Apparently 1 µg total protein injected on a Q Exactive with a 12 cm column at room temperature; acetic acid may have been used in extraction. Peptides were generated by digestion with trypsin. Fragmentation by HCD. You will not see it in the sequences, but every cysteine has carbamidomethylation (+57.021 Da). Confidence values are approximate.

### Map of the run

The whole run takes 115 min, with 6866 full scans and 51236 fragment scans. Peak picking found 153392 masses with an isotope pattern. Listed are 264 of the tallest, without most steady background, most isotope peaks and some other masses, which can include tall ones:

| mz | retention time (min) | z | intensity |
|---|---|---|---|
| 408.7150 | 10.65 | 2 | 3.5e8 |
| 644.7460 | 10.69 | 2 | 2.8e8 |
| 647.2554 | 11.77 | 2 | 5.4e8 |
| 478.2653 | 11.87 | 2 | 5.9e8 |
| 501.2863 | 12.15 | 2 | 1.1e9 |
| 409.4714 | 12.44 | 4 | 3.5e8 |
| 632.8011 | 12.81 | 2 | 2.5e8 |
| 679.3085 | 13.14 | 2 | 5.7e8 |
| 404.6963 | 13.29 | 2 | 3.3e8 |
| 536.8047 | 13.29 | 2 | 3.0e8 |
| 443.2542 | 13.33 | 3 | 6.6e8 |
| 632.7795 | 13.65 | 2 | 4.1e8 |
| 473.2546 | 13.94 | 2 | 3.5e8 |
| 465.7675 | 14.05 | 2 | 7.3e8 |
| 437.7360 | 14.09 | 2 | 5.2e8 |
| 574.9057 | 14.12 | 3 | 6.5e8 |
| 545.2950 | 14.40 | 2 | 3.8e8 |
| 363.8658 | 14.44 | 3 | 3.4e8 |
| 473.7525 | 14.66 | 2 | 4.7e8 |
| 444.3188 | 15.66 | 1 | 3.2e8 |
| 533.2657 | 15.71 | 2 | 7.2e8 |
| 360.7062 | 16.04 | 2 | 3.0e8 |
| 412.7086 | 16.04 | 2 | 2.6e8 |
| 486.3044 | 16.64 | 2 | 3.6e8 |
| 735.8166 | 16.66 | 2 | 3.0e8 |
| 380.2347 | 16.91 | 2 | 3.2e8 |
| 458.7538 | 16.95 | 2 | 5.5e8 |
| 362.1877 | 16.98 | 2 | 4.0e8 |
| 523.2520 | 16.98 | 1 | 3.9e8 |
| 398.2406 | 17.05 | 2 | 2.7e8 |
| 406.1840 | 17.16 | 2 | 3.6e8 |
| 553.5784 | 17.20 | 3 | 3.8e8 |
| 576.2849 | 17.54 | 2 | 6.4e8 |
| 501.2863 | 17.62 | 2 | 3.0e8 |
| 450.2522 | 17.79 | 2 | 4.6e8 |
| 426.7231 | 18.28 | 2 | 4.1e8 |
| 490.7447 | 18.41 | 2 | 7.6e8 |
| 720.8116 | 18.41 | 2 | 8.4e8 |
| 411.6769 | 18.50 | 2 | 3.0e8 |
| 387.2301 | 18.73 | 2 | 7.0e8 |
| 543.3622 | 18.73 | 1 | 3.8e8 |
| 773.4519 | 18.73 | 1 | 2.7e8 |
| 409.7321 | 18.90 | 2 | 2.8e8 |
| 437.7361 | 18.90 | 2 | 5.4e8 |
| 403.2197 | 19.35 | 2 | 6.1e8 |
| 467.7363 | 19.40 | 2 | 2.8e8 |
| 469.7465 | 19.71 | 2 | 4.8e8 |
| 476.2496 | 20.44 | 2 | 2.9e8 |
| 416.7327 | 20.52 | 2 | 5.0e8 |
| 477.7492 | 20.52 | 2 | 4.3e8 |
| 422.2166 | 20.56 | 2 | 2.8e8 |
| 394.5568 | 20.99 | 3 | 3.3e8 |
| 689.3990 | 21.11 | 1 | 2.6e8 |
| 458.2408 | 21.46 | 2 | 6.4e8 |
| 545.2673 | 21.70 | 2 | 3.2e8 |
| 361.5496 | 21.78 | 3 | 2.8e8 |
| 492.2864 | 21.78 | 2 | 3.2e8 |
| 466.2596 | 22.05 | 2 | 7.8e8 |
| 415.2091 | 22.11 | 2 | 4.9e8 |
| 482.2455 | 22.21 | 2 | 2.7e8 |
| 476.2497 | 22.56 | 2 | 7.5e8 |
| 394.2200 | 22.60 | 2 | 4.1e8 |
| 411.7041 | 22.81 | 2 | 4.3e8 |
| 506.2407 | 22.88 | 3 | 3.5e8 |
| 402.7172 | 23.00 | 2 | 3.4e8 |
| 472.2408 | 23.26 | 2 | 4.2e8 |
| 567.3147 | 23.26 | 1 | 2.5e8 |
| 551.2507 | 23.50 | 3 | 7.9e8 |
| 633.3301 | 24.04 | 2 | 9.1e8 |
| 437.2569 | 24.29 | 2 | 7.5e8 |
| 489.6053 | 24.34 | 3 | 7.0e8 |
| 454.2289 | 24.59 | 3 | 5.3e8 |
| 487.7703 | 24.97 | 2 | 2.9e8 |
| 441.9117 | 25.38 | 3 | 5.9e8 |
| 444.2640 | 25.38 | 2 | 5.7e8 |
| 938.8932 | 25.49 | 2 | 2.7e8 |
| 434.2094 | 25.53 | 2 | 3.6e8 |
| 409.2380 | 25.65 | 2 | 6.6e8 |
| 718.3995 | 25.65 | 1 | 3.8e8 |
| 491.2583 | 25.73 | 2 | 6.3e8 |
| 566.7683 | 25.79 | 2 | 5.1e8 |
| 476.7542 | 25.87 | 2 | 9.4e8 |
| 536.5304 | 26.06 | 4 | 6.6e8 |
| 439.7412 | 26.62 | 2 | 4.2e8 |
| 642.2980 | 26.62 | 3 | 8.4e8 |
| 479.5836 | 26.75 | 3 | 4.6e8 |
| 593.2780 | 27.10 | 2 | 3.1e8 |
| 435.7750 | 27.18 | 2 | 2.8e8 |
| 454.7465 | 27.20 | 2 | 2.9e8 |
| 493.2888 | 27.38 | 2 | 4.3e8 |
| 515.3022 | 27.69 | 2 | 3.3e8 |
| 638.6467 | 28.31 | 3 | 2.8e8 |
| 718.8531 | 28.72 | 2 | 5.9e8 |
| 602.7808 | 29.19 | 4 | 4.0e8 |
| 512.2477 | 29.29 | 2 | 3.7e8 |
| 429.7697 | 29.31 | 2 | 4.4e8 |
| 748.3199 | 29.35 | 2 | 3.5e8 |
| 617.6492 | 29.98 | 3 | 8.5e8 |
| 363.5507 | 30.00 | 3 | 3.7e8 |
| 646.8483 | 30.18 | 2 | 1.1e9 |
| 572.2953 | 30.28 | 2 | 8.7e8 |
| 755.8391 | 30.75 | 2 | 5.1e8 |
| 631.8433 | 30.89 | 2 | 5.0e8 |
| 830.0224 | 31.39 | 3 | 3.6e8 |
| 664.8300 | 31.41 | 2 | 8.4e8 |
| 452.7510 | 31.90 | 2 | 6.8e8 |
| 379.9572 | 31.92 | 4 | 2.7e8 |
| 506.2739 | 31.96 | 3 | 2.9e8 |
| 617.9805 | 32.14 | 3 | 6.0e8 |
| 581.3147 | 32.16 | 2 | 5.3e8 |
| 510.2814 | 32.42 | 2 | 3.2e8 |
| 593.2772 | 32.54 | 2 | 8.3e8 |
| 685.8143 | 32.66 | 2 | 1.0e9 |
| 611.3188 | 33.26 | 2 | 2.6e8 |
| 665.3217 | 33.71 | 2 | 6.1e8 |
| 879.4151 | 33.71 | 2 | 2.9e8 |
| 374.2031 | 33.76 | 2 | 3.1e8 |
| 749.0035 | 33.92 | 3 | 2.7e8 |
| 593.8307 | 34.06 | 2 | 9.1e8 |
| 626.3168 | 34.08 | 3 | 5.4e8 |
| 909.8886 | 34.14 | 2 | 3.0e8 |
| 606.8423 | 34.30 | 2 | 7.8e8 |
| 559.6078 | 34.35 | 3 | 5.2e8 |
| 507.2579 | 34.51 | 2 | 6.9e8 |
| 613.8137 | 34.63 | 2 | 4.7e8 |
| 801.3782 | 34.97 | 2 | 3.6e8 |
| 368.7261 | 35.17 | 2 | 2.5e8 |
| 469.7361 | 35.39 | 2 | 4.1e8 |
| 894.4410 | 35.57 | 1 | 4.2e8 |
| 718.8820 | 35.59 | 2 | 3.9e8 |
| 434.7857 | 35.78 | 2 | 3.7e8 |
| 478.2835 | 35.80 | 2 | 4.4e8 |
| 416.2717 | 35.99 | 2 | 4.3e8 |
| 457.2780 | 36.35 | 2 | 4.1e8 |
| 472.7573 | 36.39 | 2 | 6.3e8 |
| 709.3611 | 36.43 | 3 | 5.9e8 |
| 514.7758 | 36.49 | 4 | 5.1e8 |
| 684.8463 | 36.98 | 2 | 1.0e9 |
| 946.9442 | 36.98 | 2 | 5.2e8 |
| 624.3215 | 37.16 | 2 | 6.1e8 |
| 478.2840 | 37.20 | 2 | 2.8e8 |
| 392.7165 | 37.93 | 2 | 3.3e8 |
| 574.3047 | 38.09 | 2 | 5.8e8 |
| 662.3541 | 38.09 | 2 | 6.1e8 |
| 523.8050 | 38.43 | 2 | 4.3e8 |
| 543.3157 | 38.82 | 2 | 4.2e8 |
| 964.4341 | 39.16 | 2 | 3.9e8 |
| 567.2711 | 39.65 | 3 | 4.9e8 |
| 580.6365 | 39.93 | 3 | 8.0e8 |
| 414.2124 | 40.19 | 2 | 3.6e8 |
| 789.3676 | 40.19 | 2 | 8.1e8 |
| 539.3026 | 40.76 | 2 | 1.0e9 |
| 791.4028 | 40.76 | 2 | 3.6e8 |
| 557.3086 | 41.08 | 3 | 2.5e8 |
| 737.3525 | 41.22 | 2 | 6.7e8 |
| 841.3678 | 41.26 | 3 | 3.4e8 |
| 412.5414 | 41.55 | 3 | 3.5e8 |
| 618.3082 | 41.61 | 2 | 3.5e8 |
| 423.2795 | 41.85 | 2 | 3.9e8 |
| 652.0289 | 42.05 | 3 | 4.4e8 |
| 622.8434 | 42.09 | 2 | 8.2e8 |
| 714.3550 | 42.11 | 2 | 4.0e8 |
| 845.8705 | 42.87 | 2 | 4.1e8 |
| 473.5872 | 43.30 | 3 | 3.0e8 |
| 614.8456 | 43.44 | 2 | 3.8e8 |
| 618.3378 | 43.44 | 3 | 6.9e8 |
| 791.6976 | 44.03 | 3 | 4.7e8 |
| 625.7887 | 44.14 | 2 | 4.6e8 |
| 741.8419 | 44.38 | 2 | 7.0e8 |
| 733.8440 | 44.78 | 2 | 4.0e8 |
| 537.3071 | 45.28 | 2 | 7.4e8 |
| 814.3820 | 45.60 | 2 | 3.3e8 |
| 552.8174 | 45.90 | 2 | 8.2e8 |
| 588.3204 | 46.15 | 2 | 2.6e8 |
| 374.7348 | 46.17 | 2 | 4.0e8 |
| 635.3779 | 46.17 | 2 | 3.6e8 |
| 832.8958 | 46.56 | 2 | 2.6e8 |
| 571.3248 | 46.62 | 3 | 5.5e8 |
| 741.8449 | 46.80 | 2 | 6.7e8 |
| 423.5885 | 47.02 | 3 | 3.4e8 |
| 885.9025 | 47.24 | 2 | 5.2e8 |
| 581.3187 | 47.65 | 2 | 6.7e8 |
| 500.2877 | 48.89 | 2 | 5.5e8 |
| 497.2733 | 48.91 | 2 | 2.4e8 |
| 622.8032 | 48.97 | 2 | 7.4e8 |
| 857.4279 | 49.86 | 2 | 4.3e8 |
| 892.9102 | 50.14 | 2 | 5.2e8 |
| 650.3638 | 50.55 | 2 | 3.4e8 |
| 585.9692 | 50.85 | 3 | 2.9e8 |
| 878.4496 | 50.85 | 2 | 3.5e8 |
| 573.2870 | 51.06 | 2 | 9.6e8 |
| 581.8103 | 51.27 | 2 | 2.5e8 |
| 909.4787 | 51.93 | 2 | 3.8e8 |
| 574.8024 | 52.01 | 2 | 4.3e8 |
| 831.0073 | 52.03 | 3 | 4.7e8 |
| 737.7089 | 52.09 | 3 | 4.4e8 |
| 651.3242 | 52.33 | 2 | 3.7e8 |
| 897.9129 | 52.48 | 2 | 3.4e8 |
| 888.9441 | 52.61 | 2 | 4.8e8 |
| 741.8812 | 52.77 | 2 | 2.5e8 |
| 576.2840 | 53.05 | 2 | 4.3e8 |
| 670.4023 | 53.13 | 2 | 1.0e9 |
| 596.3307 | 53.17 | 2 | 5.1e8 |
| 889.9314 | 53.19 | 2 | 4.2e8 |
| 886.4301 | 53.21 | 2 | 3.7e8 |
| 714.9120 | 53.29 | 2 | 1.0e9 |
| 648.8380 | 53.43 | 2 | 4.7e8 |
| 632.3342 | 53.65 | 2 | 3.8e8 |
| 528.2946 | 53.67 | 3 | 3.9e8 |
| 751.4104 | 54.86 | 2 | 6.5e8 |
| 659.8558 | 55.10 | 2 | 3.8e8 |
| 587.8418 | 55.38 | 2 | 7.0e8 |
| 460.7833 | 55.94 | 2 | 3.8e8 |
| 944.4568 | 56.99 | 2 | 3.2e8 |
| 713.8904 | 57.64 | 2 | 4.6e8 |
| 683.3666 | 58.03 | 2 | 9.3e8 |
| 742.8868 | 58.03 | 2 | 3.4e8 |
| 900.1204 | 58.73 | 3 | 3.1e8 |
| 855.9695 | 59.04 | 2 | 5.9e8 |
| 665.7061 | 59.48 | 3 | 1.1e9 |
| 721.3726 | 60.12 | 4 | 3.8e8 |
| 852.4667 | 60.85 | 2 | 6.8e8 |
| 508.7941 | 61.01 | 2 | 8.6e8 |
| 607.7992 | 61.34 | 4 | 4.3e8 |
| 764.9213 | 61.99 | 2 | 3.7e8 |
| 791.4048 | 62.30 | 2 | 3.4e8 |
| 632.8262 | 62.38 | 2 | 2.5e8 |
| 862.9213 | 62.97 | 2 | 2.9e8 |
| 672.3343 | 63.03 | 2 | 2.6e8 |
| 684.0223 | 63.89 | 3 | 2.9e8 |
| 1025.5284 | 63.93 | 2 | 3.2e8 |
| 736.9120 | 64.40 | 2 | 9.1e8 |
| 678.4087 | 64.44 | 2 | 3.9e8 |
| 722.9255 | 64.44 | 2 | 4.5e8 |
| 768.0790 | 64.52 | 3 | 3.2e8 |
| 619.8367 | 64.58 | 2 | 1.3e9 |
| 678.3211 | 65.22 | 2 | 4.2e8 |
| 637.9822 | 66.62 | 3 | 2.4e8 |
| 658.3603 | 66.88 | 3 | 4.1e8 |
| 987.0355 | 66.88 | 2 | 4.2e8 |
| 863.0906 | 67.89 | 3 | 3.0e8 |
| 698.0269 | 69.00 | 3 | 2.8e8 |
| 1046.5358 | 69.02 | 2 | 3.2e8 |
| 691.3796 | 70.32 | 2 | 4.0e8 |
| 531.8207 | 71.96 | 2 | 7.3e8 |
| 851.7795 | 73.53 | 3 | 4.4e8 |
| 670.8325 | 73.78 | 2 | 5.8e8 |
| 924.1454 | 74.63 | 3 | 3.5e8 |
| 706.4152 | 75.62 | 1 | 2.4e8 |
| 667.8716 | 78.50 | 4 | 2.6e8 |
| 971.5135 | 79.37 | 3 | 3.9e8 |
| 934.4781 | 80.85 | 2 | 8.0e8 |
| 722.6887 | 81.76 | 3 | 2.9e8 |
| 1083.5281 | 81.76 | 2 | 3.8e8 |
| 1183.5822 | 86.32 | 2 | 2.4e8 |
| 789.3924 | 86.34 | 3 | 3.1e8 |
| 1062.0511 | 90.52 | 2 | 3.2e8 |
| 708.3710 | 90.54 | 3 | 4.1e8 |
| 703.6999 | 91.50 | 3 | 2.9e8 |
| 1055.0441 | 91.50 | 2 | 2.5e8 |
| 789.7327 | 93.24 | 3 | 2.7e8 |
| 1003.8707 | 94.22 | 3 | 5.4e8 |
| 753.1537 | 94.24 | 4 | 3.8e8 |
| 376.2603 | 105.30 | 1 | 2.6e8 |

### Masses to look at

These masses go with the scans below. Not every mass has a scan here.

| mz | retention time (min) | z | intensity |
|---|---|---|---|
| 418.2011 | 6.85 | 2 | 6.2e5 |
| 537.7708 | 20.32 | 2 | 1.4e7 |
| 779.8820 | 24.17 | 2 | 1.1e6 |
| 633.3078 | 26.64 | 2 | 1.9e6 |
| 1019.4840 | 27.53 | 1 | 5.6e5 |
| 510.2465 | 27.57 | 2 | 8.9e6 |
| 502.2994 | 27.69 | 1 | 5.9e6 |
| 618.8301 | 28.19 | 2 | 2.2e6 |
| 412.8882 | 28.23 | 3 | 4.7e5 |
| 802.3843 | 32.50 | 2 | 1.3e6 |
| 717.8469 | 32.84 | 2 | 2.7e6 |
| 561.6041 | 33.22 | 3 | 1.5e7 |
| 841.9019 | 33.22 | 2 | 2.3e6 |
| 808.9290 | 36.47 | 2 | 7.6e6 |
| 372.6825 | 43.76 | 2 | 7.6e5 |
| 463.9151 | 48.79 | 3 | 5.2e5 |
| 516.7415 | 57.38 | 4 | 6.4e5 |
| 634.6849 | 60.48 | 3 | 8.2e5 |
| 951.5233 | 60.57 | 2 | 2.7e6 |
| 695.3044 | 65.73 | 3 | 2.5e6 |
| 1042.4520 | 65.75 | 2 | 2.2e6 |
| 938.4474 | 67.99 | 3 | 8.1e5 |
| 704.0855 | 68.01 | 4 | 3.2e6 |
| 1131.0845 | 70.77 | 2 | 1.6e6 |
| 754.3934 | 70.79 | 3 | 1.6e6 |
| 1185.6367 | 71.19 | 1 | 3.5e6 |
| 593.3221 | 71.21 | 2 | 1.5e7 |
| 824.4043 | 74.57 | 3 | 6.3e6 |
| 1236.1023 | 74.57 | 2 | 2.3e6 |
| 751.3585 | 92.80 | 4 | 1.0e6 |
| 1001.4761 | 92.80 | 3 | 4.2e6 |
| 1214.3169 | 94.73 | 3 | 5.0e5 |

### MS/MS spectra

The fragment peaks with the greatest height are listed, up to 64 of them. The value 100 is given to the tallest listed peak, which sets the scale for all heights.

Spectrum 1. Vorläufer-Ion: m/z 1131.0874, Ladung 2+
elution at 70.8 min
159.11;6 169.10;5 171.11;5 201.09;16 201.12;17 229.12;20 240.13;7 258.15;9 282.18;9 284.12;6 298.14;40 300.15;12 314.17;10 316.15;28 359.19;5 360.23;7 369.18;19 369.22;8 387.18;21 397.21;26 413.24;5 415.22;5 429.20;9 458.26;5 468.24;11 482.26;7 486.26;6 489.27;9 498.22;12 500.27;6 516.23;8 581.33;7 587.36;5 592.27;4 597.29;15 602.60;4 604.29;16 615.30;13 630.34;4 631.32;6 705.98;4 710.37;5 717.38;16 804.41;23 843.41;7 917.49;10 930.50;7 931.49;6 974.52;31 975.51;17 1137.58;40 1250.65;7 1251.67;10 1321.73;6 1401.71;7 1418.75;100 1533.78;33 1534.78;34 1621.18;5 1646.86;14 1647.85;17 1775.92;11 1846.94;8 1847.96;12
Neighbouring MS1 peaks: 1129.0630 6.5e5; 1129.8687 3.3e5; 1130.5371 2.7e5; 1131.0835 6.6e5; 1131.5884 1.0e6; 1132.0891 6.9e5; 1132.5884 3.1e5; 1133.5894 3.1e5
Annotation: 1418.75 -> y13+, 1137.58 -> y10+, 298.14 -> b3-H2O+, 1534.78 -> y14+ iso1, 1533.78 -> y14+, 974.52 -> y9+, 316.15 -> b3+, 397.21 -> b4-H2O+, 804.41 -> y7+, 229.12 -> b2+, 1647.85 -> y15+ iso1, 201.12 -> a2+, 201.09 -> internal AE, 604.29 -> y5+, 717.38 -> y6+, 597.29 -> b6-H2O+, 1646.86 -> y15+, 615.30 -> b6+, 300.15 -> internal VAE, 468.24 -> b5-H2O+, 1775.92 -> y16+, 917.49 -> y8+, 314.17 -> internal AEL, 258.15 -> internal SVA, 489.27 -> y4+, 282.18 -> internal PAI, 429.20 -> internal AELD, 1846.94 -> y17+, 360.23 -> y3+, 1250.65 -> y11+, 843.41 -> b8+, 240.13 -> internal SVA-H2O, 486.26 -> b5+, 284.12 -> internal DPA, 171.11 -> internal VA, 169.10 -> internal PA, 710.37 -> b7-H2O+, 415.22 -> b4+, 413.24 -> internal VAEL
Sequence: VESVAELDPAIYGLSLDENVK (confidence 99%)

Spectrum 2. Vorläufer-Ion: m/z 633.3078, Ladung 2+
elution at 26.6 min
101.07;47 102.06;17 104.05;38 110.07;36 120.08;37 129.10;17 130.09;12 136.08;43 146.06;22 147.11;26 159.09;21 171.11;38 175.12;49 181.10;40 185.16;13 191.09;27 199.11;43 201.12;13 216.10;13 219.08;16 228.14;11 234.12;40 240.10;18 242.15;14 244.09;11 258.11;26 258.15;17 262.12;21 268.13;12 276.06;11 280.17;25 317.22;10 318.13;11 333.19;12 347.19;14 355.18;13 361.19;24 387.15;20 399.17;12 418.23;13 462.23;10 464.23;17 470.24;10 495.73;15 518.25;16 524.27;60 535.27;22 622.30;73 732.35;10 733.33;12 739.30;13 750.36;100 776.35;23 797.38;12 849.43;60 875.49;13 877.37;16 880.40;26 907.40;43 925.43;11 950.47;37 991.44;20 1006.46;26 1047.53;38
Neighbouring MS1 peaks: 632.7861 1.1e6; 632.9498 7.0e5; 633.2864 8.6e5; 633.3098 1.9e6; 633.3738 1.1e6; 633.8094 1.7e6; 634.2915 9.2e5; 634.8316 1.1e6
Annotation: 750.36 -> y7+, 622.30 -> y6+, 849.43 -> y8+, 524.27 -> y10++, 175.12 -> y1+, 101.07 -> immonium Q, 104.05 -> immonium M, 1047.53 -> y10+, 950.47 -> y9+, 191.09 -> a2+, 535.27 -> y5+, 464.23 -> y4+, 219.08 -> b2+, 733.33 -> y7-NH3+, 333.19 -> y3+, 399.17 -> b4-H2O+, 732.35 -> y7-H2O+
Sequence: MSPTVQSAMTGR (confidence 90%)
Further peaks fit a co-eluting peptide: NFVMAQDTADR, 2+, precursor 634.29. Ions: 262.12 -> b2+, 361.19 -> b3+, 462.23 -> y4+, 776.35 -> y7+, 907.40 -> b8+, 1006.46 -> y9+

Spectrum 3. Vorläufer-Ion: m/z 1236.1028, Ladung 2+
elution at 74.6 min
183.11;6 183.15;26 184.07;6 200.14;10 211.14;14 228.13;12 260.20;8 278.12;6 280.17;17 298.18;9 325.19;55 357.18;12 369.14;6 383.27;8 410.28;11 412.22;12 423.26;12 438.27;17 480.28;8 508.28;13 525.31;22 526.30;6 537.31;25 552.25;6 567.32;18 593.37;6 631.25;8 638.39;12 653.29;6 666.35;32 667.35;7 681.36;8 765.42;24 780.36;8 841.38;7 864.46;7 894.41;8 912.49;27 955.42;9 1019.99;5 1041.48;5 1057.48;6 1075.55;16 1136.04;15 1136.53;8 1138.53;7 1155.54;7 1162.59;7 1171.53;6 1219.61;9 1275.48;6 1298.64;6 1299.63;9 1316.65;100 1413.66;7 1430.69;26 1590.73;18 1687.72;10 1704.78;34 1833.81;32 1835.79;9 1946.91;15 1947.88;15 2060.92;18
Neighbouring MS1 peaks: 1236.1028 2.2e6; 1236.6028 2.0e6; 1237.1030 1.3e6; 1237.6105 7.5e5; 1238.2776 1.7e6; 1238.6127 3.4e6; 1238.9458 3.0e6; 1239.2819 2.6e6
Annotation: 1316.65 -> y11+, 325.19 -> internal PIN, 1704.78 -> y14+, 1833.81 -> y15+, 666.35 -> y5+, 912.49 -> y7+, 183.15 -> internal PI-CO, 1430.69 -> y12+, 537.31 -> y4+, 765.42 -> y6+, 525.31 -> b5+, 1590.73 -> y13+, 2060.92 -> y17+, 567.32 -> internal PINLE, 438.27 -> internal PINL, 280.17 -> b3-H2O+, 1075.55 -> y8+, 1946.91 -> y16+, 1136.04 -> y19++, 211.14 -> internal PI, 508.28 -> b5-NH3+, 228.13 -> internal IN, 423.26 -> y3+, 412.22 -> internal SPIN, 638.39 -> b6+, 357.18 -> internal NLE, 1687.72 -> y14-NH3+, 200.14 -> internal IN-CO, 1299.63 -> y11-NH3+, 1219.61 -> y10+, 298.18 -> b3+, 681.36 -> internal PINLEN, 260.20 -> y2+, 1162.59 -> y9+, 1155.54 -> b10+, 864.46 -> b8-NH3+, 1413.66 -> y12-NH3+, 1138.53 -> b10-NH3+, 552.25 -> internal PGSYF, 1298.64 -> y11-H2O+, 278.12 -> internal NY, 183.11 -> b2-H2O+
Sequence: ISPINLENCNPGSYFVENYIK (confidence 99%)

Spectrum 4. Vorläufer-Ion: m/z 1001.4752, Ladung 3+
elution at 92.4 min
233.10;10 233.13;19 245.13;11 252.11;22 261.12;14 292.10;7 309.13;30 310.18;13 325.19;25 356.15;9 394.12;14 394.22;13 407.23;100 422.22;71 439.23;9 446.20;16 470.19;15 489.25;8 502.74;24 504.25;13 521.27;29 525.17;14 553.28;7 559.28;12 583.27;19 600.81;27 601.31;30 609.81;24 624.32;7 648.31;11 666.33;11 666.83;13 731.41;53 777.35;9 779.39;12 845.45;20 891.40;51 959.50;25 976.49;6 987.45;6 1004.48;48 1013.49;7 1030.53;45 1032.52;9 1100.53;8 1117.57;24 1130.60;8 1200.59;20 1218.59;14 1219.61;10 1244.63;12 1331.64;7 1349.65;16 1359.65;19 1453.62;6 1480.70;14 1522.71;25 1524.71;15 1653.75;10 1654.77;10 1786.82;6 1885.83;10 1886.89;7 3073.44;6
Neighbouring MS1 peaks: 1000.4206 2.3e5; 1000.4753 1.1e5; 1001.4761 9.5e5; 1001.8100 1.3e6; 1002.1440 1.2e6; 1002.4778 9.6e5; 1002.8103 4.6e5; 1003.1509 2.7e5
Annotation: 407.23 -> y3+, 422.22 -> b4+, 731.41 -> y6+, 891.40 -> b8+, 1004.48 -> b9+, 1030.53 -> y9+, 309.13 -> b3+, 601.31 -> b11-H2O++ iso1, 521.27 -> y4+, 600.81 -> b11-H2O++, 1522.71 -> y13+, 325.19 -> internal NPL, 959.50 -> y8+, 502.74 -> b9++, 1117.57 -> b10+, 609.81 -> b11++, 252.11 -> b2+, 845.45 -> y7+, 1200.59 -> b11-H2O+, 1359.65 -> y12+, 233.13 -> internal PY-CO, 583.27 -> internal PEENI, 1349.65 -> b12+, 446.20 -> b8++, 470.19 -> internal PEEN, 261.12 -> internal PY, 1480.70 -> b13+, 525.17 -> internal MYDD, 394.12 -> internal YDD, 504.25 -> y4-NH3+, 394.22 -> a4+, 666.83 -> b12-H2O++ iso1, 310.18 -> y2+, 1244.63 -> y11+, 559.28 -> b10++, 648.31 -> b6+, 666.33 -> b12-H2O++, 1885.83 -> y16+, 1653.75 -> y14+, 233.10 -> internal TM, 439.23 -> internal NNPL, 356.15 -> internal PEE, 777.35 -> b7+, 1100.53 -> b10-NH3+, 292.10 -> b3-NH3+, 1331.64 -> b12-H2O+, 976.49 -> a9+, 987.45 -> b9-NH3+
Sequence: NHGIPEENIITMMYDDVANNPLNPYK (confidence 99%)

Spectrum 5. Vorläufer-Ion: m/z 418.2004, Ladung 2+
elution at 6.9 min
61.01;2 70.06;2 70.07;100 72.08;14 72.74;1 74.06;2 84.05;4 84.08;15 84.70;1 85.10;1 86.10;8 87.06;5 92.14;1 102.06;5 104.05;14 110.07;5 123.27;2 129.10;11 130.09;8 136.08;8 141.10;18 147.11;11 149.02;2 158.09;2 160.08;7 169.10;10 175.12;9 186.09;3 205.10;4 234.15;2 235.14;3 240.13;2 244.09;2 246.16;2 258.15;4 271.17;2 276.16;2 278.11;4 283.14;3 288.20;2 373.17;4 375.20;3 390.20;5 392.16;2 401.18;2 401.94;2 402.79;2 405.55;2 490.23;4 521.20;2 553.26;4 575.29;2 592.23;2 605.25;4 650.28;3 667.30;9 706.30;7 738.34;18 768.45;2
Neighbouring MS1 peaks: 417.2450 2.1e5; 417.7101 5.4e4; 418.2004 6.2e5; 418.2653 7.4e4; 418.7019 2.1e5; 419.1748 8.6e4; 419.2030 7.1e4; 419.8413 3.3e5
Annotation: 70.07 -> immonium P, 738.34 -> y6+, 141.10 -> a2+, 84.08 -> immonium K-NH3, 129.10 -> y1-H2O+, 147.11 -> y1+, 169.10 -> b2+, 667.30 -> y5+, 136.08 -> immonium Y, 130.09 -> y1-NH3+, 102.06 -> immonium E, 87.06 -> immonium N, 390.20 -> y3+, 258.15 -> y2-H2O+, 553.26 -> y4+, 278.11 -> internal NY, 373.17 -> y3-NH3+, 84.05 -> immonium E-H2O, 283.14 -> b3+, 650.28 -> y5-NH3+, 186.09 -> internal AN, 158.09 -> internal AN-CO, 276.16 -> y2+, 392.16 -> internal NYN, 244.09 -> internal NE
Sequence: PANYNEK (confidence 99%)

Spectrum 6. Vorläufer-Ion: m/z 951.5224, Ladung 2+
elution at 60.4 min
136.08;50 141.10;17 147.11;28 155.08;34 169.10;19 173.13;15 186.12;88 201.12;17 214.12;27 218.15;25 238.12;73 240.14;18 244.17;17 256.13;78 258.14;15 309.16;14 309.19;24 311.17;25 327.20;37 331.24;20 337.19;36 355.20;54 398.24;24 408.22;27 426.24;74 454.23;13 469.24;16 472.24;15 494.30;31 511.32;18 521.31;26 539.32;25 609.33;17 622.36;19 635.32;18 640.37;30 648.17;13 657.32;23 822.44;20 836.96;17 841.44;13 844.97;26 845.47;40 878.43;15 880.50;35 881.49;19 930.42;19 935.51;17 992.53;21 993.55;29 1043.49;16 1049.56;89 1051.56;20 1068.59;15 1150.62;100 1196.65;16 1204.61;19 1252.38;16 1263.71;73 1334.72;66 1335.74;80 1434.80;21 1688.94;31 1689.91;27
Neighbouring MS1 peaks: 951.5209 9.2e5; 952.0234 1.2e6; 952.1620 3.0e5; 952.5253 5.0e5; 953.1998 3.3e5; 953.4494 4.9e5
Annotation: 1150.62 -> y11+, 1049.56 -> y10+, 186.12 -> a2+, 256.13 -> internal PGT, 426.24 -> internal PGTVA, 1263.71 -> y12+, 238.12 -> internal PGT-H2O, 1334.72 -> y13+, 355.20 -> internal VPGT, 136.08 -> immonium Y, 845.47 -> y17++ iso1, 327.20 -> internal INV, 494.30 -> y4+, 147.11 -> y1+, 214.12 -> b2+, 844.97 -> y17++, 539.32 -> internal PGTVAL, 218.15 -> y2+, 311.17 -> b3+, 822.44 -> y7+, 331.24 -> y3+, 240.14 -> internal GTV-H2O, 201.12 -> y2-NH3+, 609.33 -> y5+, 469.24 -> b5+, 258.14 -> internal GTV
Sequence: NVPGTVALTGGINVDYLAK (confidence 99%)

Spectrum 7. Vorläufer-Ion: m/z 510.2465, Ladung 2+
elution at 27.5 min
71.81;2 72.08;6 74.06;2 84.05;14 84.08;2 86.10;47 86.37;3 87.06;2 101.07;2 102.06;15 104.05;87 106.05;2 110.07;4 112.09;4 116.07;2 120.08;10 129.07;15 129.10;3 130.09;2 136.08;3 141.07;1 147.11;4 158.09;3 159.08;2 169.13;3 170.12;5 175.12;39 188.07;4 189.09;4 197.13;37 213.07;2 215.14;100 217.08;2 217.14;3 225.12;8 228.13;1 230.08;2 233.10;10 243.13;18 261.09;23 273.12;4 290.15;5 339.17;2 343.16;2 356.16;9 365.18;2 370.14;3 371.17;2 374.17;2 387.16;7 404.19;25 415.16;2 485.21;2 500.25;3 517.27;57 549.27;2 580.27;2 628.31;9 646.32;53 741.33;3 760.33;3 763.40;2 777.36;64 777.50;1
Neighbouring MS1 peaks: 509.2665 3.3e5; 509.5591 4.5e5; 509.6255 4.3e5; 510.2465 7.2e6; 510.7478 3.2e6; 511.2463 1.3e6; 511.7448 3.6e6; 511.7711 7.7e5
Annotation: 215.14 -> a2+, 104.05 -> immonium M, 777.36 -> y6+, 517.27 -> y4+, 646.32 -> y5+, 86.10 -> immonium L/I, 175.12 -> y1+, 404.19 -> y3+, 261.09 -> internal ME, 243.13 -> b2+, 102.06 -> a1+, 84.05 -> immonium E-H2O, 233.10 -> internal ME-CO, 628.31 -> y5-H2O+, 356.16 -> b3-H2O+, 225.12 -> b2-H2O+, 387.16 -> y3-NH3+, 290.15 -> y2+, 273.12 -> y2-NH3+, 112.09 -> immonium R-NH3, 500.25 -> y4-NH3+, 158.09 -> y1-NH3+, 760.33 -> y6-NH3+, 374.17 -> b3+, 230.08 -> internal ND, 485.21 -> b4-H2O+, 343.16 -> internal LND, 87.06 -> immonium N, 228.13 -> internal LN
Sequence: EIMELNDR (confidence 99%)

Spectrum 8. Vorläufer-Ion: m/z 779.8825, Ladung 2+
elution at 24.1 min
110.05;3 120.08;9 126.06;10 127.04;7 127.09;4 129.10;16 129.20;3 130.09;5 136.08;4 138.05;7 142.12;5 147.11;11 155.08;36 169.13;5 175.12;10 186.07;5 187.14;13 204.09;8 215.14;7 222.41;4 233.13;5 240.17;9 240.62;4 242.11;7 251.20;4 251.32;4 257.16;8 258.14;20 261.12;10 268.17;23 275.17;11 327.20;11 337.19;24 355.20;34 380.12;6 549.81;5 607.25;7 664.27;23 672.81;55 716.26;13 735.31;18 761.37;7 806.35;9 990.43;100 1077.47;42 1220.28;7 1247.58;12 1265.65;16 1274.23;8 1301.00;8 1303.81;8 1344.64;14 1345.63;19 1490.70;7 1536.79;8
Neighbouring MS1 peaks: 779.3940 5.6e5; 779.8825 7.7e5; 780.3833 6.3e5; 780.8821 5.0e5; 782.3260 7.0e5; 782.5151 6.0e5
Annotation: 990.43 -> y10+, 672.81 -> y14++, 1077.47 -> y11+, 155.08 -> internal PG, 355.20 -> internal PGLS, 268.17 -> internal PGL, 664.27 -> y6+, 258.14 -> y2-NH3+, 1345.63 -> y14+ iso1, 735.31 -> y7+, 129.10 -> y1-H2O+, 1344.64 -> y14+, 187.14 -> a2+, 1247.58 -> y13+, 147.11 -> y1+, 275.17 -> y2+, 806.35 -> y8+, 257.16 -> y2-H2O+, 607.25 -> y5+, 215.14 -> b2+, 130.09 -> y1-NH3+, 127.09 -> internal PG-CO
Sequence: LTPGLSPSAAGCGDQK (confidence 99%)

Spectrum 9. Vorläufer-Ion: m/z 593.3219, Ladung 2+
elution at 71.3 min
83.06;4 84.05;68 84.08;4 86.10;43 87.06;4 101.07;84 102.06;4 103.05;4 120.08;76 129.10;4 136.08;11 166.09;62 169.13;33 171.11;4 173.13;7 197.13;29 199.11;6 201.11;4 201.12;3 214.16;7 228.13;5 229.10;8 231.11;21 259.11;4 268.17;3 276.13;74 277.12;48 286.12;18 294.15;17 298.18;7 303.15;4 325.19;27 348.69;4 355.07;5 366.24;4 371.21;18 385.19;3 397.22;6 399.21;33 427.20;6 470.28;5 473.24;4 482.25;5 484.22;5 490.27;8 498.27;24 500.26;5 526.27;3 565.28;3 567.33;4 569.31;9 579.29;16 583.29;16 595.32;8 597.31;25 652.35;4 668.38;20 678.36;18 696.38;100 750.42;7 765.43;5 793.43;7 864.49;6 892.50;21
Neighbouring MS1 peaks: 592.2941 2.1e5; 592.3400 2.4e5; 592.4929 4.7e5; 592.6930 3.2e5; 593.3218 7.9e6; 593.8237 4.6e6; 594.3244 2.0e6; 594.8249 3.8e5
Annotation: 696.38 -> b7+, 101.07 -> immonium Q, 120.08 -> immonium F, 276.13 -> y2-H2O+, 84.05 -> immonium Q-NH3, 166.09 -> y1+, 277.12 -> y2-NH3+, 86.10 -> immonium L/I, 169.13 -> a2+, 399.21 -> internal PMGL, 197.13 -> b2+, 325.19 -> internal PVQ, 597.31 -> internal PTPMGL, 498.27 -> a5+, 892.50 -> b9+, 668.38 -> a7+, 678.36 -> b7-H2O+, 286.12 -> internal PMG, 294.15 -> y2+, 583.29 -> b6+, 490.27 -> y4+, 229.10 -> internal PM, 793.43 -> b8+, 298.18 -> b3+, 199.11 -> internal PT, 427.20 -> internal PTPM, 484.22 -> internal PTPMG, 765.43 -> a8+, 228.13 -> internal VQ, 201.11 -> internal PM-CO, 171.11 -> internal GL, 473.24 -> y4-NH3+, 268.17 -> internal GLP, 565.28 -> b6-H2O+, 526.27 -> b5+
Sequence: VPTPMGLPVQF (confidence 99%)

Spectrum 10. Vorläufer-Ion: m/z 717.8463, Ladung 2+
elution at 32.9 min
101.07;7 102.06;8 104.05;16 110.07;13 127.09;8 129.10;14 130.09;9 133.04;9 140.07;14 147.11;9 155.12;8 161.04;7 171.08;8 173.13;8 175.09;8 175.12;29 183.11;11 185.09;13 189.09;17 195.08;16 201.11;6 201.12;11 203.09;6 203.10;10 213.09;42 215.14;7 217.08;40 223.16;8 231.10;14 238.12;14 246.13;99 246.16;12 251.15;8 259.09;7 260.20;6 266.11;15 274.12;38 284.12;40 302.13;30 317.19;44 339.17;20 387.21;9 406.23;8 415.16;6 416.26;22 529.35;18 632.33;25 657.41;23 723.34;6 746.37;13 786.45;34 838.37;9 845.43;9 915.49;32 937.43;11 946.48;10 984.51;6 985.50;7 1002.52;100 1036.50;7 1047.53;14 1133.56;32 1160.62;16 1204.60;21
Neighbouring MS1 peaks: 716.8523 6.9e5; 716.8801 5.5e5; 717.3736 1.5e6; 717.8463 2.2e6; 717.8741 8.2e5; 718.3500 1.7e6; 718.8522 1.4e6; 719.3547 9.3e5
Annotation: 1002.52 -> y9+, 317.19 -> y3+, 213.09 -> b2-H2O+, 284.12 -> b3-H2O+, 217.08 -> internal SE, 786.45 -> y7+, 1133.56 -> y10+, 915.49 -> y8+, 302.13 -> b3+, 175.12 -> y1+, 657.41 -> y6+, 416.26 -> y4+, 1204.60 -> y11+, 529.35 -> y5+, 189.09 -> internal SE-CO, 104.05 -> immonium M, 231.10 -> b2+, 246.16 -> y2+, 203.10 -> a2+, 102.06 -> a1+, 175.09 -> internal AM-CO, 259.09 -> internal EE, 101.07 -> immonium Q, 985.50 -> y9-NH3+, 415.16 -> b4-H2O+, 203.09 -> internal AM, 984.51 -> y9-H2O+
Sequence: ETAMSEEQLVAAR (confidence 90%)
Further peaks fit a co-eluting peptide: CILTTVNPETGTK, 2+, precursor 717.37. Ions: 147.11 -> y1+, 274.12 -> b2+, 387.21 -> b3+, 406.23 -> y4+, 632.33 -> y6+, 746.37 -> y7+, 845.43 -> y8+, 946.48 -> y9+, 1047.53 -> y10+, 1160.62 -> y11+

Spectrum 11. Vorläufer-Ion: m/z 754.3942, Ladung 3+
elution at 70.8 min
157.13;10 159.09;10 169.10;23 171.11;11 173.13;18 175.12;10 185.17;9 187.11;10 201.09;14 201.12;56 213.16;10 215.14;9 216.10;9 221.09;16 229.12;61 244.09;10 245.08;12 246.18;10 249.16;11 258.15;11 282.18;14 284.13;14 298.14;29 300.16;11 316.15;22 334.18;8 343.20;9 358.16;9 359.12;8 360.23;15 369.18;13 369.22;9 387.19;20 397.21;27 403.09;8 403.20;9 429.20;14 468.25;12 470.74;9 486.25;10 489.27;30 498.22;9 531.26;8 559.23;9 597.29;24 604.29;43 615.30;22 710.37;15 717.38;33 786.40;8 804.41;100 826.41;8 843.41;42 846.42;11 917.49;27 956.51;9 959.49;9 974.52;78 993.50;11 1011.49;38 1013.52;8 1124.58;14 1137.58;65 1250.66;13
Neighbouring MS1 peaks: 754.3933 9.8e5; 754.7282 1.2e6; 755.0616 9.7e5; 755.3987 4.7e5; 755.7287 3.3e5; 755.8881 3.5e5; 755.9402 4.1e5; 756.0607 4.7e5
Same neutral mass as scan 1, at another charge and at about the same time. Recurring here: that scan's y4+, y5+, y6+, y7+, y8+, y9+, y10+ and y11+.
Annotation: 804.41 -> y7+, 974.52 -> y9+, 1137.58 -> y10+, 229.12 -> b2+, 201.12 -> a2+, 604.29 -> y5+, 843.41 -> b8+, 1011.49 -> b10+, 717.38 -> y6+, 489.27 -> y4+, 298.14 -> b3-H2O+, 397.21 -> b4-H2O+, 917.49 -> y8+, 597.29 -> b6-H2O+, 169.10 -> internal PA, 316.15 -> b3+, 615.30 -> b6+, 387.19 -> internal ESVA, 221.09 -> internal YG, 710.37 -> b7-H2O+, 360.23 -> y3+, 284.13 -> internal DPA, 201.09 -> internal AE, 282.18 -> internal PAI, 429.20 -> internal AELD, 1124.58 -> b11+, 1250.66 -> y11+, 245.08 -> internal DE, 468.25 -> b5-H2O+, 300.16 -> internal VAE, 258.15 -> internal SVA, 171.11 -> internal VA, 246.18 -> y2+, 187.11 -> internal SV, 486.25 -> b5+, 244.09 -> internal EN, 216.10 -> internal EN-CO, 956.51 -> y9-H2O+, 343.20 -> y3-NH3+, 358.16 -> internal ELD, 786.40 -> y7-H2O+, 359.12 -> internal DEN, 334.18 -> internal IYG
Sequence: VESVAELDPAIYGLSLDENVK (confidence 99%)

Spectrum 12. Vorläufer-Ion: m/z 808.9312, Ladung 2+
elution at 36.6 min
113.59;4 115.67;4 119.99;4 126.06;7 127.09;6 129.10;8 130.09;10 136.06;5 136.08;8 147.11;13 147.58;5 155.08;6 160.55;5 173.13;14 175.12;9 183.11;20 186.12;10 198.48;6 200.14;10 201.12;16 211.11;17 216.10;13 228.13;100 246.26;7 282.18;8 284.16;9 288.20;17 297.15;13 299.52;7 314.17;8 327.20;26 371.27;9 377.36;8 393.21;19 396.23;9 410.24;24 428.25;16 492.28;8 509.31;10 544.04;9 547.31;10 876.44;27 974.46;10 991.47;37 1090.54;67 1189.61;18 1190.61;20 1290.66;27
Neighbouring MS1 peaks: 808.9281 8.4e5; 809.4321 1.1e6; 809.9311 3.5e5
Annotation: 228.13 -> b2+, 1090.54 -> y10+, 991.47 -> y9+, 1290.66 -> y12+, 876.44 -> y8+, 327.20 -> b3+, 410.24 -> b4-H2O+, 1190.61 -> y11+ iso1, 183.11 -> internal VT-H2O, 1189.61 -> y11+, 211.11 -> b2-NH3+, 428.25 -> b4+, 201.12 -> internal VT, 173.13 -> internal VT-CO, 147.11 -> y1+, 216.10 -> internal QS, 200.14 -> a2+, 509.31 -> b5-H2O+, 547.31 -> y5+, 130.09 -> y1-NH3+, 129.10 -> y1-H2O+, 314.17 -> internal VVD
Sequence: LNVTVVDSNQSALEK (confidence 99%)

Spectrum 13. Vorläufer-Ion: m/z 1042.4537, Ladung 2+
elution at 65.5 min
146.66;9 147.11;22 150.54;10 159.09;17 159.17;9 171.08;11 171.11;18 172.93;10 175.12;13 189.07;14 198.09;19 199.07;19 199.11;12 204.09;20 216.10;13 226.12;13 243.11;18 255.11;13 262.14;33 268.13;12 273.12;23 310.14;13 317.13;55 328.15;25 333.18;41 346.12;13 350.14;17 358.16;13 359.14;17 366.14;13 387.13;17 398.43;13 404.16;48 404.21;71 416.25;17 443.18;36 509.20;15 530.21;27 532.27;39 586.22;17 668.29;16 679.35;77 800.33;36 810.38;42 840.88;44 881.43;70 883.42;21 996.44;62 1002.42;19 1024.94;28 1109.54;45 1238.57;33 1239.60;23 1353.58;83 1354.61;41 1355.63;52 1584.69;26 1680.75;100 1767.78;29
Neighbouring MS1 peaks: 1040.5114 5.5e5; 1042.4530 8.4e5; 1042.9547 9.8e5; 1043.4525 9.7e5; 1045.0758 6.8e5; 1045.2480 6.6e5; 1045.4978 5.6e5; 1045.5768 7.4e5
Annotation: 1680.75 -> y15+, 679.35 -> y6+, 404.21 -> y4+, 881.43 -> y8+, 996.44 -> y9+, 317.13 -> b3+, 404.16 -> b4+, 1109.54 -> y10+, 840.88 -> y15++, 810.38 -> y7+, 333.18 -> y3+, 532.27 -> y5+, 443.18 -> internal PTED, 262.14 -> y2+, 1238.57 -> y11+, 1767.78 -> y16+, 328.15 -> internal PTE, 273.12 -> internal GQS, 147.11 -> y1+, 198.09 -> internal QS-H2O, 171.11 -> internal PT-CO, 387.13 -> b4-NH3+, 189.07 -> b2+, 255.11 -> internal GQS-H2O, 346.12 -> internal TED, 216.10 -> internal QS, 358.16 -> internal DEL, 199.11 -> internal PT
Sequence: MGQSPTEDELDAMFQAADK (confidence 99%)

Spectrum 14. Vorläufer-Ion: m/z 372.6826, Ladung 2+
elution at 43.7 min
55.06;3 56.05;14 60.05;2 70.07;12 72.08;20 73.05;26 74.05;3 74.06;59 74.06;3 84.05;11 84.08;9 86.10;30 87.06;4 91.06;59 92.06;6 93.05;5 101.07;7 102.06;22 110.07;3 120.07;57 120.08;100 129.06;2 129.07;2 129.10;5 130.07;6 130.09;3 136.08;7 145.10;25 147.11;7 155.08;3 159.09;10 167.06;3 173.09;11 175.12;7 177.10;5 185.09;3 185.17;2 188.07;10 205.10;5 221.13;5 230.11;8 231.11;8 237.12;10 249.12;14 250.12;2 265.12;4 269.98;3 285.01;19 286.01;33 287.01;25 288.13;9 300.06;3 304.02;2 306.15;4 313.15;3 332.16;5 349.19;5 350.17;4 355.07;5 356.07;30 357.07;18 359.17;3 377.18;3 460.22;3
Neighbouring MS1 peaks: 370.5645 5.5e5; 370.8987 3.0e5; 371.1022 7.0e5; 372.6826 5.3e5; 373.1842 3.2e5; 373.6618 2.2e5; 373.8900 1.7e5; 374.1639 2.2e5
Annotation: 120.08 -> immonium F, 74.06 -> a1+, 120.07 -> y1+, 145.10 -> a2+, 102.06 -> y1-H2O+, 249.12 -> y2-H2O+, 173.09 -> b2+, 288.13 -> internal GFT-H2O, 230.11 -> b3+, 349.19 -> a4+, 350.17 -> y3-H2O+, 306.15 -> internal GFT, 377.18 -> b4+, 460.22 -> b5-H2O+, 155.08 -> b2-H2O+, 359.17 -> b4-H2O+
Sequence: TAGFTFT (confidence 90%)

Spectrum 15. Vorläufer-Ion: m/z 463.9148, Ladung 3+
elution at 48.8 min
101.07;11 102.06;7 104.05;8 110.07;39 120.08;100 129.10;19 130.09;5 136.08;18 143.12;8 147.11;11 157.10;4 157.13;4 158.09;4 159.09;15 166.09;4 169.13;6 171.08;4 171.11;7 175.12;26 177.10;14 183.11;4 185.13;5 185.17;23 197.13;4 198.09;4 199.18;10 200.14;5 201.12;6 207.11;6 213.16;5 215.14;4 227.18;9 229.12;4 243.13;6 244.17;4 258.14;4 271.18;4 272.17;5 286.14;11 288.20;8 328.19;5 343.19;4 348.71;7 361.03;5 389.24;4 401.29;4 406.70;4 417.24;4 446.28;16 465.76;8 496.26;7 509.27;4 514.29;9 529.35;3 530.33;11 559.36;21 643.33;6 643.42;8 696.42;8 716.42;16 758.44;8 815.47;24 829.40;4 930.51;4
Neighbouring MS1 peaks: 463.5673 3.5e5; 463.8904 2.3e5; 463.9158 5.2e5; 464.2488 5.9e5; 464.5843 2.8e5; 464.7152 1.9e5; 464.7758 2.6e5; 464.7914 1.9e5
Annotation: 120.08 -> immonium F, 110.07 -> immonium H, 175.12 -> y1+, 559.36 -> y5+, 446.28 -> y4+, 101.07 -> a1+, 514.29 -> y9++, 696.42 -> y6+, 288.20 -> y2+, 465.76 -> y8++, 348.71 -> y6++, 201.12 -> internal LS, 185.13 -> internal AI, 157.13 -> internal AI-CO, 930.51 -> y8+, 198.09 -> b2-H2O+, 271.18 -> y2-NH3+, 183.11 -> internal LS-H2O, 343.19 -> y9+++, 158.09 -> y1-NH3+
Sequence: QSFPSFHLSAIR (confidence 99%)

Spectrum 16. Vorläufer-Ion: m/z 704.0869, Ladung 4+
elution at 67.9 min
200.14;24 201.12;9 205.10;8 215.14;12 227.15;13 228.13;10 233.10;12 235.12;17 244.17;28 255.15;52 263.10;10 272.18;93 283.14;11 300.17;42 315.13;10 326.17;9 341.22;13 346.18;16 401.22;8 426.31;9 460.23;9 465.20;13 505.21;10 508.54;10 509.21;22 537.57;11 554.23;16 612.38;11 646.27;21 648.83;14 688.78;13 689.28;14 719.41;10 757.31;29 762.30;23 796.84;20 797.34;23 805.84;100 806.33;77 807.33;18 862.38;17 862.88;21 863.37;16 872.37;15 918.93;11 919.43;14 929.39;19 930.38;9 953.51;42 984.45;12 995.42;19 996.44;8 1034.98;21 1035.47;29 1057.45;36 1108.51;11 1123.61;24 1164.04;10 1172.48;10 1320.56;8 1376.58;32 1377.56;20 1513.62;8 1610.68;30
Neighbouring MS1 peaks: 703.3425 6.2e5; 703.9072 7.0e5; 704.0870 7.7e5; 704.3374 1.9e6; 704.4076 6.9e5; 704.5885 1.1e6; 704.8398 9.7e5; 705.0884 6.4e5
Annotation: 805.84 -> y15++, 272.18 -> a2+, 300.17 -> b2+, 1057.45 -> y10+, 1376.58 -> y13+, 1610.68 -> y15+, 1035.47 -> y19++ iso1, 757.31 -> y14++, 797.34 -> y15-NH3++, 509.21 -> y4+, 862.88 -> y16++ iso1, 646.27 -> y5+, 1034.98 -> y19++, 796.84 -> y15-H2O++, 929.39 -> y8+, 235.12 -> internal PH, 862.38 -> y16++, 346.18 -> internal LTM, 554.23 -> internal PHGFD, 872.37 -> y7+, 689.28 -> y13++ iso1, 919.43 -> y17++ iso1, 465.20 -> y8++, 688.78 -> y13++, 984.45 -> y18++, 233.10 -> internal TM, 215.14 -> internal LT, 918.93 -> y17++, 537.57 -> y15+++, 315.13 -> y5-NH3++, 263.10 -> internal FD, 1172.48 -> y11+, 505.21 -> y14+++, 1513.62 -> y14+, 205.10 -> internal TM-CO, 401.22 -> b3+
Sequence: WLTSSGLTMLLPHGFDGAGPEHSSCR (confidence 99%)

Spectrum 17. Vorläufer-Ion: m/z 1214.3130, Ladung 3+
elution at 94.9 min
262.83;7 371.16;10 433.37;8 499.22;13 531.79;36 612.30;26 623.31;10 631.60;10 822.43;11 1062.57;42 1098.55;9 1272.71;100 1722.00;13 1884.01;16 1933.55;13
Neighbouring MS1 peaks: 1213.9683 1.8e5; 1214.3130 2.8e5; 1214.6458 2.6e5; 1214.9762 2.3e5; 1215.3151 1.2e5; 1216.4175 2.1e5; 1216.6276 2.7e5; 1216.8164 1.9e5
Annotation: 1272.71 -> y12+, 1062.57 -> y10+, 531.79 -> y10++, 612.30 -> internal PSGEQL, 1884.01 -> y18+, 499.22 -> internal PSGEQ, 371.16 -> internal PSGE, 1098.55 -> b10-H2O+
Sequence: TLGVETSLWELGQQTLPSGEQLPLPPAVFGVYGR at M+1 (confidence 60%)

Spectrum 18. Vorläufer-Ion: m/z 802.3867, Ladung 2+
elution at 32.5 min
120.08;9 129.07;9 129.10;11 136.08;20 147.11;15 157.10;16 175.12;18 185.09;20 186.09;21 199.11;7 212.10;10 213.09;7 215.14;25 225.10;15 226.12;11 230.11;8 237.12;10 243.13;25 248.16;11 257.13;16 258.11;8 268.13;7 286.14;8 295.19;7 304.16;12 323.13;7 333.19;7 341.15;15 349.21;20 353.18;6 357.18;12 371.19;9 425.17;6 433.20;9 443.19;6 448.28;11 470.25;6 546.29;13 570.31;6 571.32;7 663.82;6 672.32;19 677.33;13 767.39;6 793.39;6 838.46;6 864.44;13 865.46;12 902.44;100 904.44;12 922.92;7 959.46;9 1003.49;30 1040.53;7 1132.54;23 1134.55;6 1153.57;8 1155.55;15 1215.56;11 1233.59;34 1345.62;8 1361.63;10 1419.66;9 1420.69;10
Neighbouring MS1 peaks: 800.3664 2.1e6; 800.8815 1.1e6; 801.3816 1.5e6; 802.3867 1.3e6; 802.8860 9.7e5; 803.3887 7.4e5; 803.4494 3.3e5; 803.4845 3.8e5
Annotation: 902.44 -> y7+, 1233.59 -> y10+, 1003.49 -> y8+, 215.14 -> a2+, 243.13 -> b2+, 1132.54 -> y9+, 672.32 -> y11-H2O++, 175.12 -> y1+, 677.33 -> y5+, 546.29 -> y4+, 304.16 -> y2+, 226.12 -> internal PQ, 1215.56 -> y10-H2O+, 212.10 -> internal QT-H2O, 1361.63 -> y11+, 433.20 -> y3+, 371.19 -> b3+, 1153.57 -> b10-H2O+, 258.11 -> internal EQ, 230.11 -> internal QT, 199.11 -> internal TP, 353.18 -> b3-H2O+, 793.39 -> precursor-H2O++
Sequence: IEQTETPQMLEER (confidence 99%)

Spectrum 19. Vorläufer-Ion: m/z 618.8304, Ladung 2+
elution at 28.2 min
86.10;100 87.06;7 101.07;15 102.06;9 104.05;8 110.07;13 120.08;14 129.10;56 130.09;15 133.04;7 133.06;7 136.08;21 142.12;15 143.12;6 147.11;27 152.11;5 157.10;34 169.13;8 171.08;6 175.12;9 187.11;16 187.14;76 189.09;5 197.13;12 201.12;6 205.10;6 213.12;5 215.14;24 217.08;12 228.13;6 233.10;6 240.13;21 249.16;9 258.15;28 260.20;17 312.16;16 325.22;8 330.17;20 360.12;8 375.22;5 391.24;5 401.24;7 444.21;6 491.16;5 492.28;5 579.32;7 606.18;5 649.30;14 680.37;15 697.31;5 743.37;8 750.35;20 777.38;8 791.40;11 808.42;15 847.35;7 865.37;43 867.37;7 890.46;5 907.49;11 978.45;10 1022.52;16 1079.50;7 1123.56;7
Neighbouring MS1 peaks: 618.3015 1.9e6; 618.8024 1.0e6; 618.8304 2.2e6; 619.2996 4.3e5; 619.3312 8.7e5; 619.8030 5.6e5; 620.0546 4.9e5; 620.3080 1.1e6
Annotation: 86.10 -> immonium L/I, 187.14 -> a2+, 129.10 -> y1-H2O+, 147.11 -> y1+, 215.14 -> b2+, 330.17 -> b3+, 260.20 -> y2+, 1022.52 -> y9+, 312.16 -> b3-H2O+, 680.37 -> y6+, 101.07 -> immonium Q, 808.42 -> y7+, 130.09 -> y1-NH3+, 197.13 -> b2-H2O+, 217.08 -> internal TD, 907.49 -> y8+, 791.40 -> y7-NH3+, 104.05 -> immonium M, 579.32 -> y5+, 1123.56 -> y10+, 233.10 -> internal TM, 205.10 -> internal TM-CO, 228.13 -> internal VQ, 171.08 -> internal TS-H2O, 444.21 -> internal TDVQ, 890.46 -> y8-NH3+, 391.24 -> y3+, 189.09 -> internal TS, 492.28 -> y4+
Sequence: LTDVQTSTMIK (confidence 99%)
Further peaks fit a co-eluting peptide: GVTIDTGGCDLK, 2+, precursor 618.30. Ions: 157.10 -> b2+, 258.15 -> b3+, 375.22 -> y3+, 649.30 -> y6+, 750.35 -> y7+, 865.37 -> y8+, 978.45 -> y9+, 1079.50 -> y10+

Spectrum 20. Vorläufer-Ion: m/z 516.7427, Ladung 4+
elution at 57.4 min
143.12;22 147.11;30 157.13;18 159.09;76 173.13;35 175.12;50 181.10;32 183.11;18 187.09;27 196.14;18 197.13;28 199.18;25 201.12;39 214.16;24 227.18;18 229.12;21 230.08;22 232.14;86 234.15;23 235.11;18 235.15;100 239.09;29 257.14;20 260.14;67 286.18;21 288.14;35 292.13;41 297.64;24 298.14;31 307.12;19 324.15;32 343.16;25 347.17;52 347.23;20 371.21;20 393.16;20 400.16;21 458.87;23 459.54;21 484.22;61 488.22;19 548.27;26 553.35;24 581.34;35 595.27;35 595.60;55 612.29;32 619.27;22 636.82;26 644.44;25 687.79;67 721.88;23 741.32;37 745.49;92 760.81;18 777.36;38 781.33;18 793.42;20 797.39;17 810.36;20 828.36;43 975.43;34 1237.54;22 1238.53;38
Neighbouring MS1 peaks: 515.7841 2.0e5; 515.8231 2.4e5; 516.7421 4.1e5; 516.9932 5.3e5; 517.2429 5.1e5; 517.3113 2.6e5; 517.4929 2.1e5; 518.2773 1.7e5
Annotation: 235.15 -> a2+, 232.14 -> y2+, 159.09 -> immonium W, 687.79 -> y11++, 484.22 -> y4+, 347.17 -> y3+, 175.12 -> y1+, 828.36 -> y7+, 741.32 -> y6+, 595.27 -> y5-NH3+, 975.43 -> y8+, 612.29 -> y5+, 298.14 -> y5-NH3++, 297.64 -> y5-H2O++, 458.87 -> y11+++, 619.27 -> y10++, 1237.54 -> y10+, 400.16 -> internal HFD, 810.36 -> y7-H2O+, 488.22 -> y8++
Sequence: VYQLWHFDFSEQHDGR (confidence 99%)

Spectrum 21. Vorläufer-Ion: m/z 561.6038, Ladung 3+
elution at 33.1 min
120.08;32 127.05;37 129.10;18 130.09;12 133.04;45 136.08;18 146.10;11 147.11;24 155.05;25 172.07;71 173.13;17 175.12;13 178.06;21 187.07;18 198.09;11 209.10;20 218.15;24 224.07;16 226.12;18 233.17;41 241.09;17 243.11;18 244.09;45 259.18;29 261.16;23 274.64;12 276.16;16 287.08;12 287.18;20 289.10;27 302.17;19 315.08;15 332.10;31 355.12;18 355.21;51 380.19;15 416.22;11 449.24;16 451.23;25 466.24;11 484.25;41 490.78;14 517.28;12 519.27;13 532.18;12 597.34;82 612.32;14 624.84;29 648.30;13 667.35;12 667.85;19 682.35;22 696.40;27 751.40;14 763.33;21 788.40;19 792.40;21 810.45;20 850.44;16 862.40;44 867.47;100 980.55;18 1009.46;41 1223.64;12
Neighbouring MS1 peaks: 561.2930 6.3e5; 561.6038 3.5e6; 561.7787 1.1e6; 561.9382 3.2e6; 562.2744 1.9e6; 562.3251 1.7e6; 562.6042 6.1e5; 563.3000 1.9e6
Annotation: 867.47 -> y8+, 597.34 -> y5+, 172.07 -> b2+, 355.21 -> y3+, 244.09 -> internal GGE, 133.04 -> immonium C(cam), 484.25 -> y4+, 332.10 -> b3+, 696.40 -> y6+, 289.10 -> internal CQ, 155.05 -> b2-NH3+, 451.23 -> internal LEHA, 147.11 -> y1+, 218.15 -> y2+, 209.10 -> internal HA, 810.45 -> y7+, 667.85 -> y13-NH3++, 129.10 -> y1-H2O+, 980.55 -> y9+, 243.11 -> internal QGG, 187.07 -> internal GE, 850.44 -> y8-NH3+, 315.08 -> b3-NH3+, 380.19 -> internal LEH, 612.32 -> y12++, 490.78 -> y9++, 667.35 -> y13-H2O++, 130.09 -> y1-NH3+, 1223.64 -> y12+, 466.24 -> y4-H2O+
Sequence: GNCQGGEIGNVLEHAK (confidence 99%)

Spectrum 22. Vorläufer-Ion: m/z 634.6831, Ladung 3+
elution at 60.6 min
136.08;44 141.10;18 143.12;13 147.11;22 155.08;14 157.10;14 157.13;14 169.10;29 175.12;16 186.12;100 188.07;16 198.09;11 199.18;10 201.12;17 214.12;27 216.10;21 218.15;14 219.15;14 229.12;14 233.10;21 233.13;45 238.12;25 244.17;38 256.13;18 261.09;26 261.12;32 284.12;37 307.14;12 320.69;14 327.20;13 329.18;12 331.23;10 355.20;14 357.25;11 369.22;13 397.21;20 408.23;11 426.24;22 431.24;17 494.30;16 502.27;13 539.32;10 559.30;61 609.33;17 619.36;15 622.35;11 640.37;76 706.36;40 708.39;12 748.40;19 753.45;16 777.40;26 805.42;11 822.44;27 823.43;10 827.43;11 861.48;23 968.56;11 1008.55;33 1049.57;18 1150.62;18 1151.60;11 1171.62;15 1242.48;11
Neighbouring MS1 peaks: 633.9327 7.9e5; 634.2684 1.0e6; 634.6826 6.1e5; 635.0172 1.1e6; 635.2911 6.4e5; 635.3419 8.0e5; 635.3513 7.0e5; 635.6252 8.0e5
The same neutral mass as scan 6, in a different charge state and at about the same time. Shared peaks include that scan's y1+, y2+, y3+, y4+, y5+, y7+, y10+ and y11+.
Annotation: 186.12 -> a2+, 136.08 -> immonium Y, 214.12 -> b2+, 822.44 -> y7+, 238.12 -> internal PGT-H2O, 147.11 -> y1+, 426.24 -> internal PGTVA, 216.10 -> internal TGG, 1049.57 -> y10+, 256.13 -> internal PGT, 1150.62 -> y11+, 201.12 -> y2-NH3+, 609.33 -> y5+, 494.30 -> y4+, 218.15 -> y2+, 355.20 -> internal VPGT, 327.20 -> internal INV, 329.18 -> internal GTVA, 708.39 -> y6+, 198.09 -> internal TGG-H2O, 805.42 -> y7-NH3+, 331.23 -> y3+, 539.32 -> internal PGTVAL
Sequence: NVPGTVALTGGINVDYLAK (confidence 99%)

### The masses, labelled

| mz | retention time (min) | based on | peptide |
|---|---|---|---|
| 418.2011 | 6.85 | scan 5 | PANYNEK |
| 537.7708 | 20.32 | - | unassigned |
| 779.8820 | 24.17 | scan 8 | LTPGLSPSAAGCGDQK |
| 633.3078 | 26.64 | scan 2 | MSPTVQSAMTGR |
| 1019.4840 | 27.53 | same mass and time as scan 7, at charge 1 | EIMELNDR |
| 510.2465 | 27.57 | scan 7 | EIMELNDR |
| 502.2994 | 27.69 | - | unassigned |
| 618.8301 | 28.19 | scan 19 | LTDVQTSTMIK |
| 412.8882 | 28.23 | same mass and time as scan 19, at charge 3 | LTDVQTSTMIK |
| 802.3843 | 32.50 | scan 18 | IEQTETPQMLEER |
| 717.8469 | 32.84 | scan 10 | ETAMSEEQLVAAR |
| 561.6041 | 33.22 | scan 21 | GNCQGGEIGNVLEHAK |
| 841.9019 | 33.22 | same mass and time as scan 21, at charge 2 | GNCQGGEIGNVLEHAK |
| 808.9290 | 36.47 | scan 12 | LNVTVVDSNQSALEK |
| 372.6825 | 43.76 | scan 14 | TAGFTFT |
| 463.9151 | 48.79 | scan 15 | QSFPSFHLSAIR |
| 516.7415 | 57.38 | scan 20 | VYQLWHFDFSEQHDGR |
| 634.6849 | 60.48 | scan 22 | NVPGTVALTGGINVDYLAK |
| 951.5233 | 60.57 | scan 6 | NVPGTVALTGGINVDYLAK |
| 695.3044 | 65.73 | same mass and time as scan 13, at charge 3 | MGQSPTEDELDAMFQAADK |
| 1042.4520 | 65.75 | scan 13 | MGQSPTEDELDAMFQAADK |
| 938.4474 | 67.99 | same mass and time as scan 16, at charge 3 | WLTSSGLTMLLPHGFDGAGPEHSSCR |
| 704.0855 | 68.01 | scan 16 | WLTSSGLTMLLPHGFDGAGPEHSSCR |
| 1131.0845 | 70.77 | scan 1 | VESVAELDPAIYGLSLDENVK |
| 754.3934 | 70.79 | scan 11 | VESVAELDPAIYGLSLDENVK |
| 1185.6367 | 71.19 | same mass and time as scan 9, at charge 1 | VPTPMGLPVQF |
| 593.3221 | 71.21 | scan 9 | VPTPMGLPVQF |
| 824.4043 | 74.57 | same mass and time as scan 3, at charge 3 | ISPINLENCNPGSYFVENYIK |
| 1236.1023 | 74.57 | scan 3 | ISPINLENCNPGSYFVENYIK |
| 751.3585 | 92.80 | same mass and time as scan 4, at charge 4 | NHGIPEENIITMMYDDVANNPLNPYK |
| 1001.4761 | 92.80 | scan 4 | NHGIPEENIITMMYDDVANNPLNPYK |
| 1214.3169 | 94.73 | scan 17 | TLGVETSLWELGQQTLPSGEQLPLPPAVFGVYGR at M+1 (uncertain) |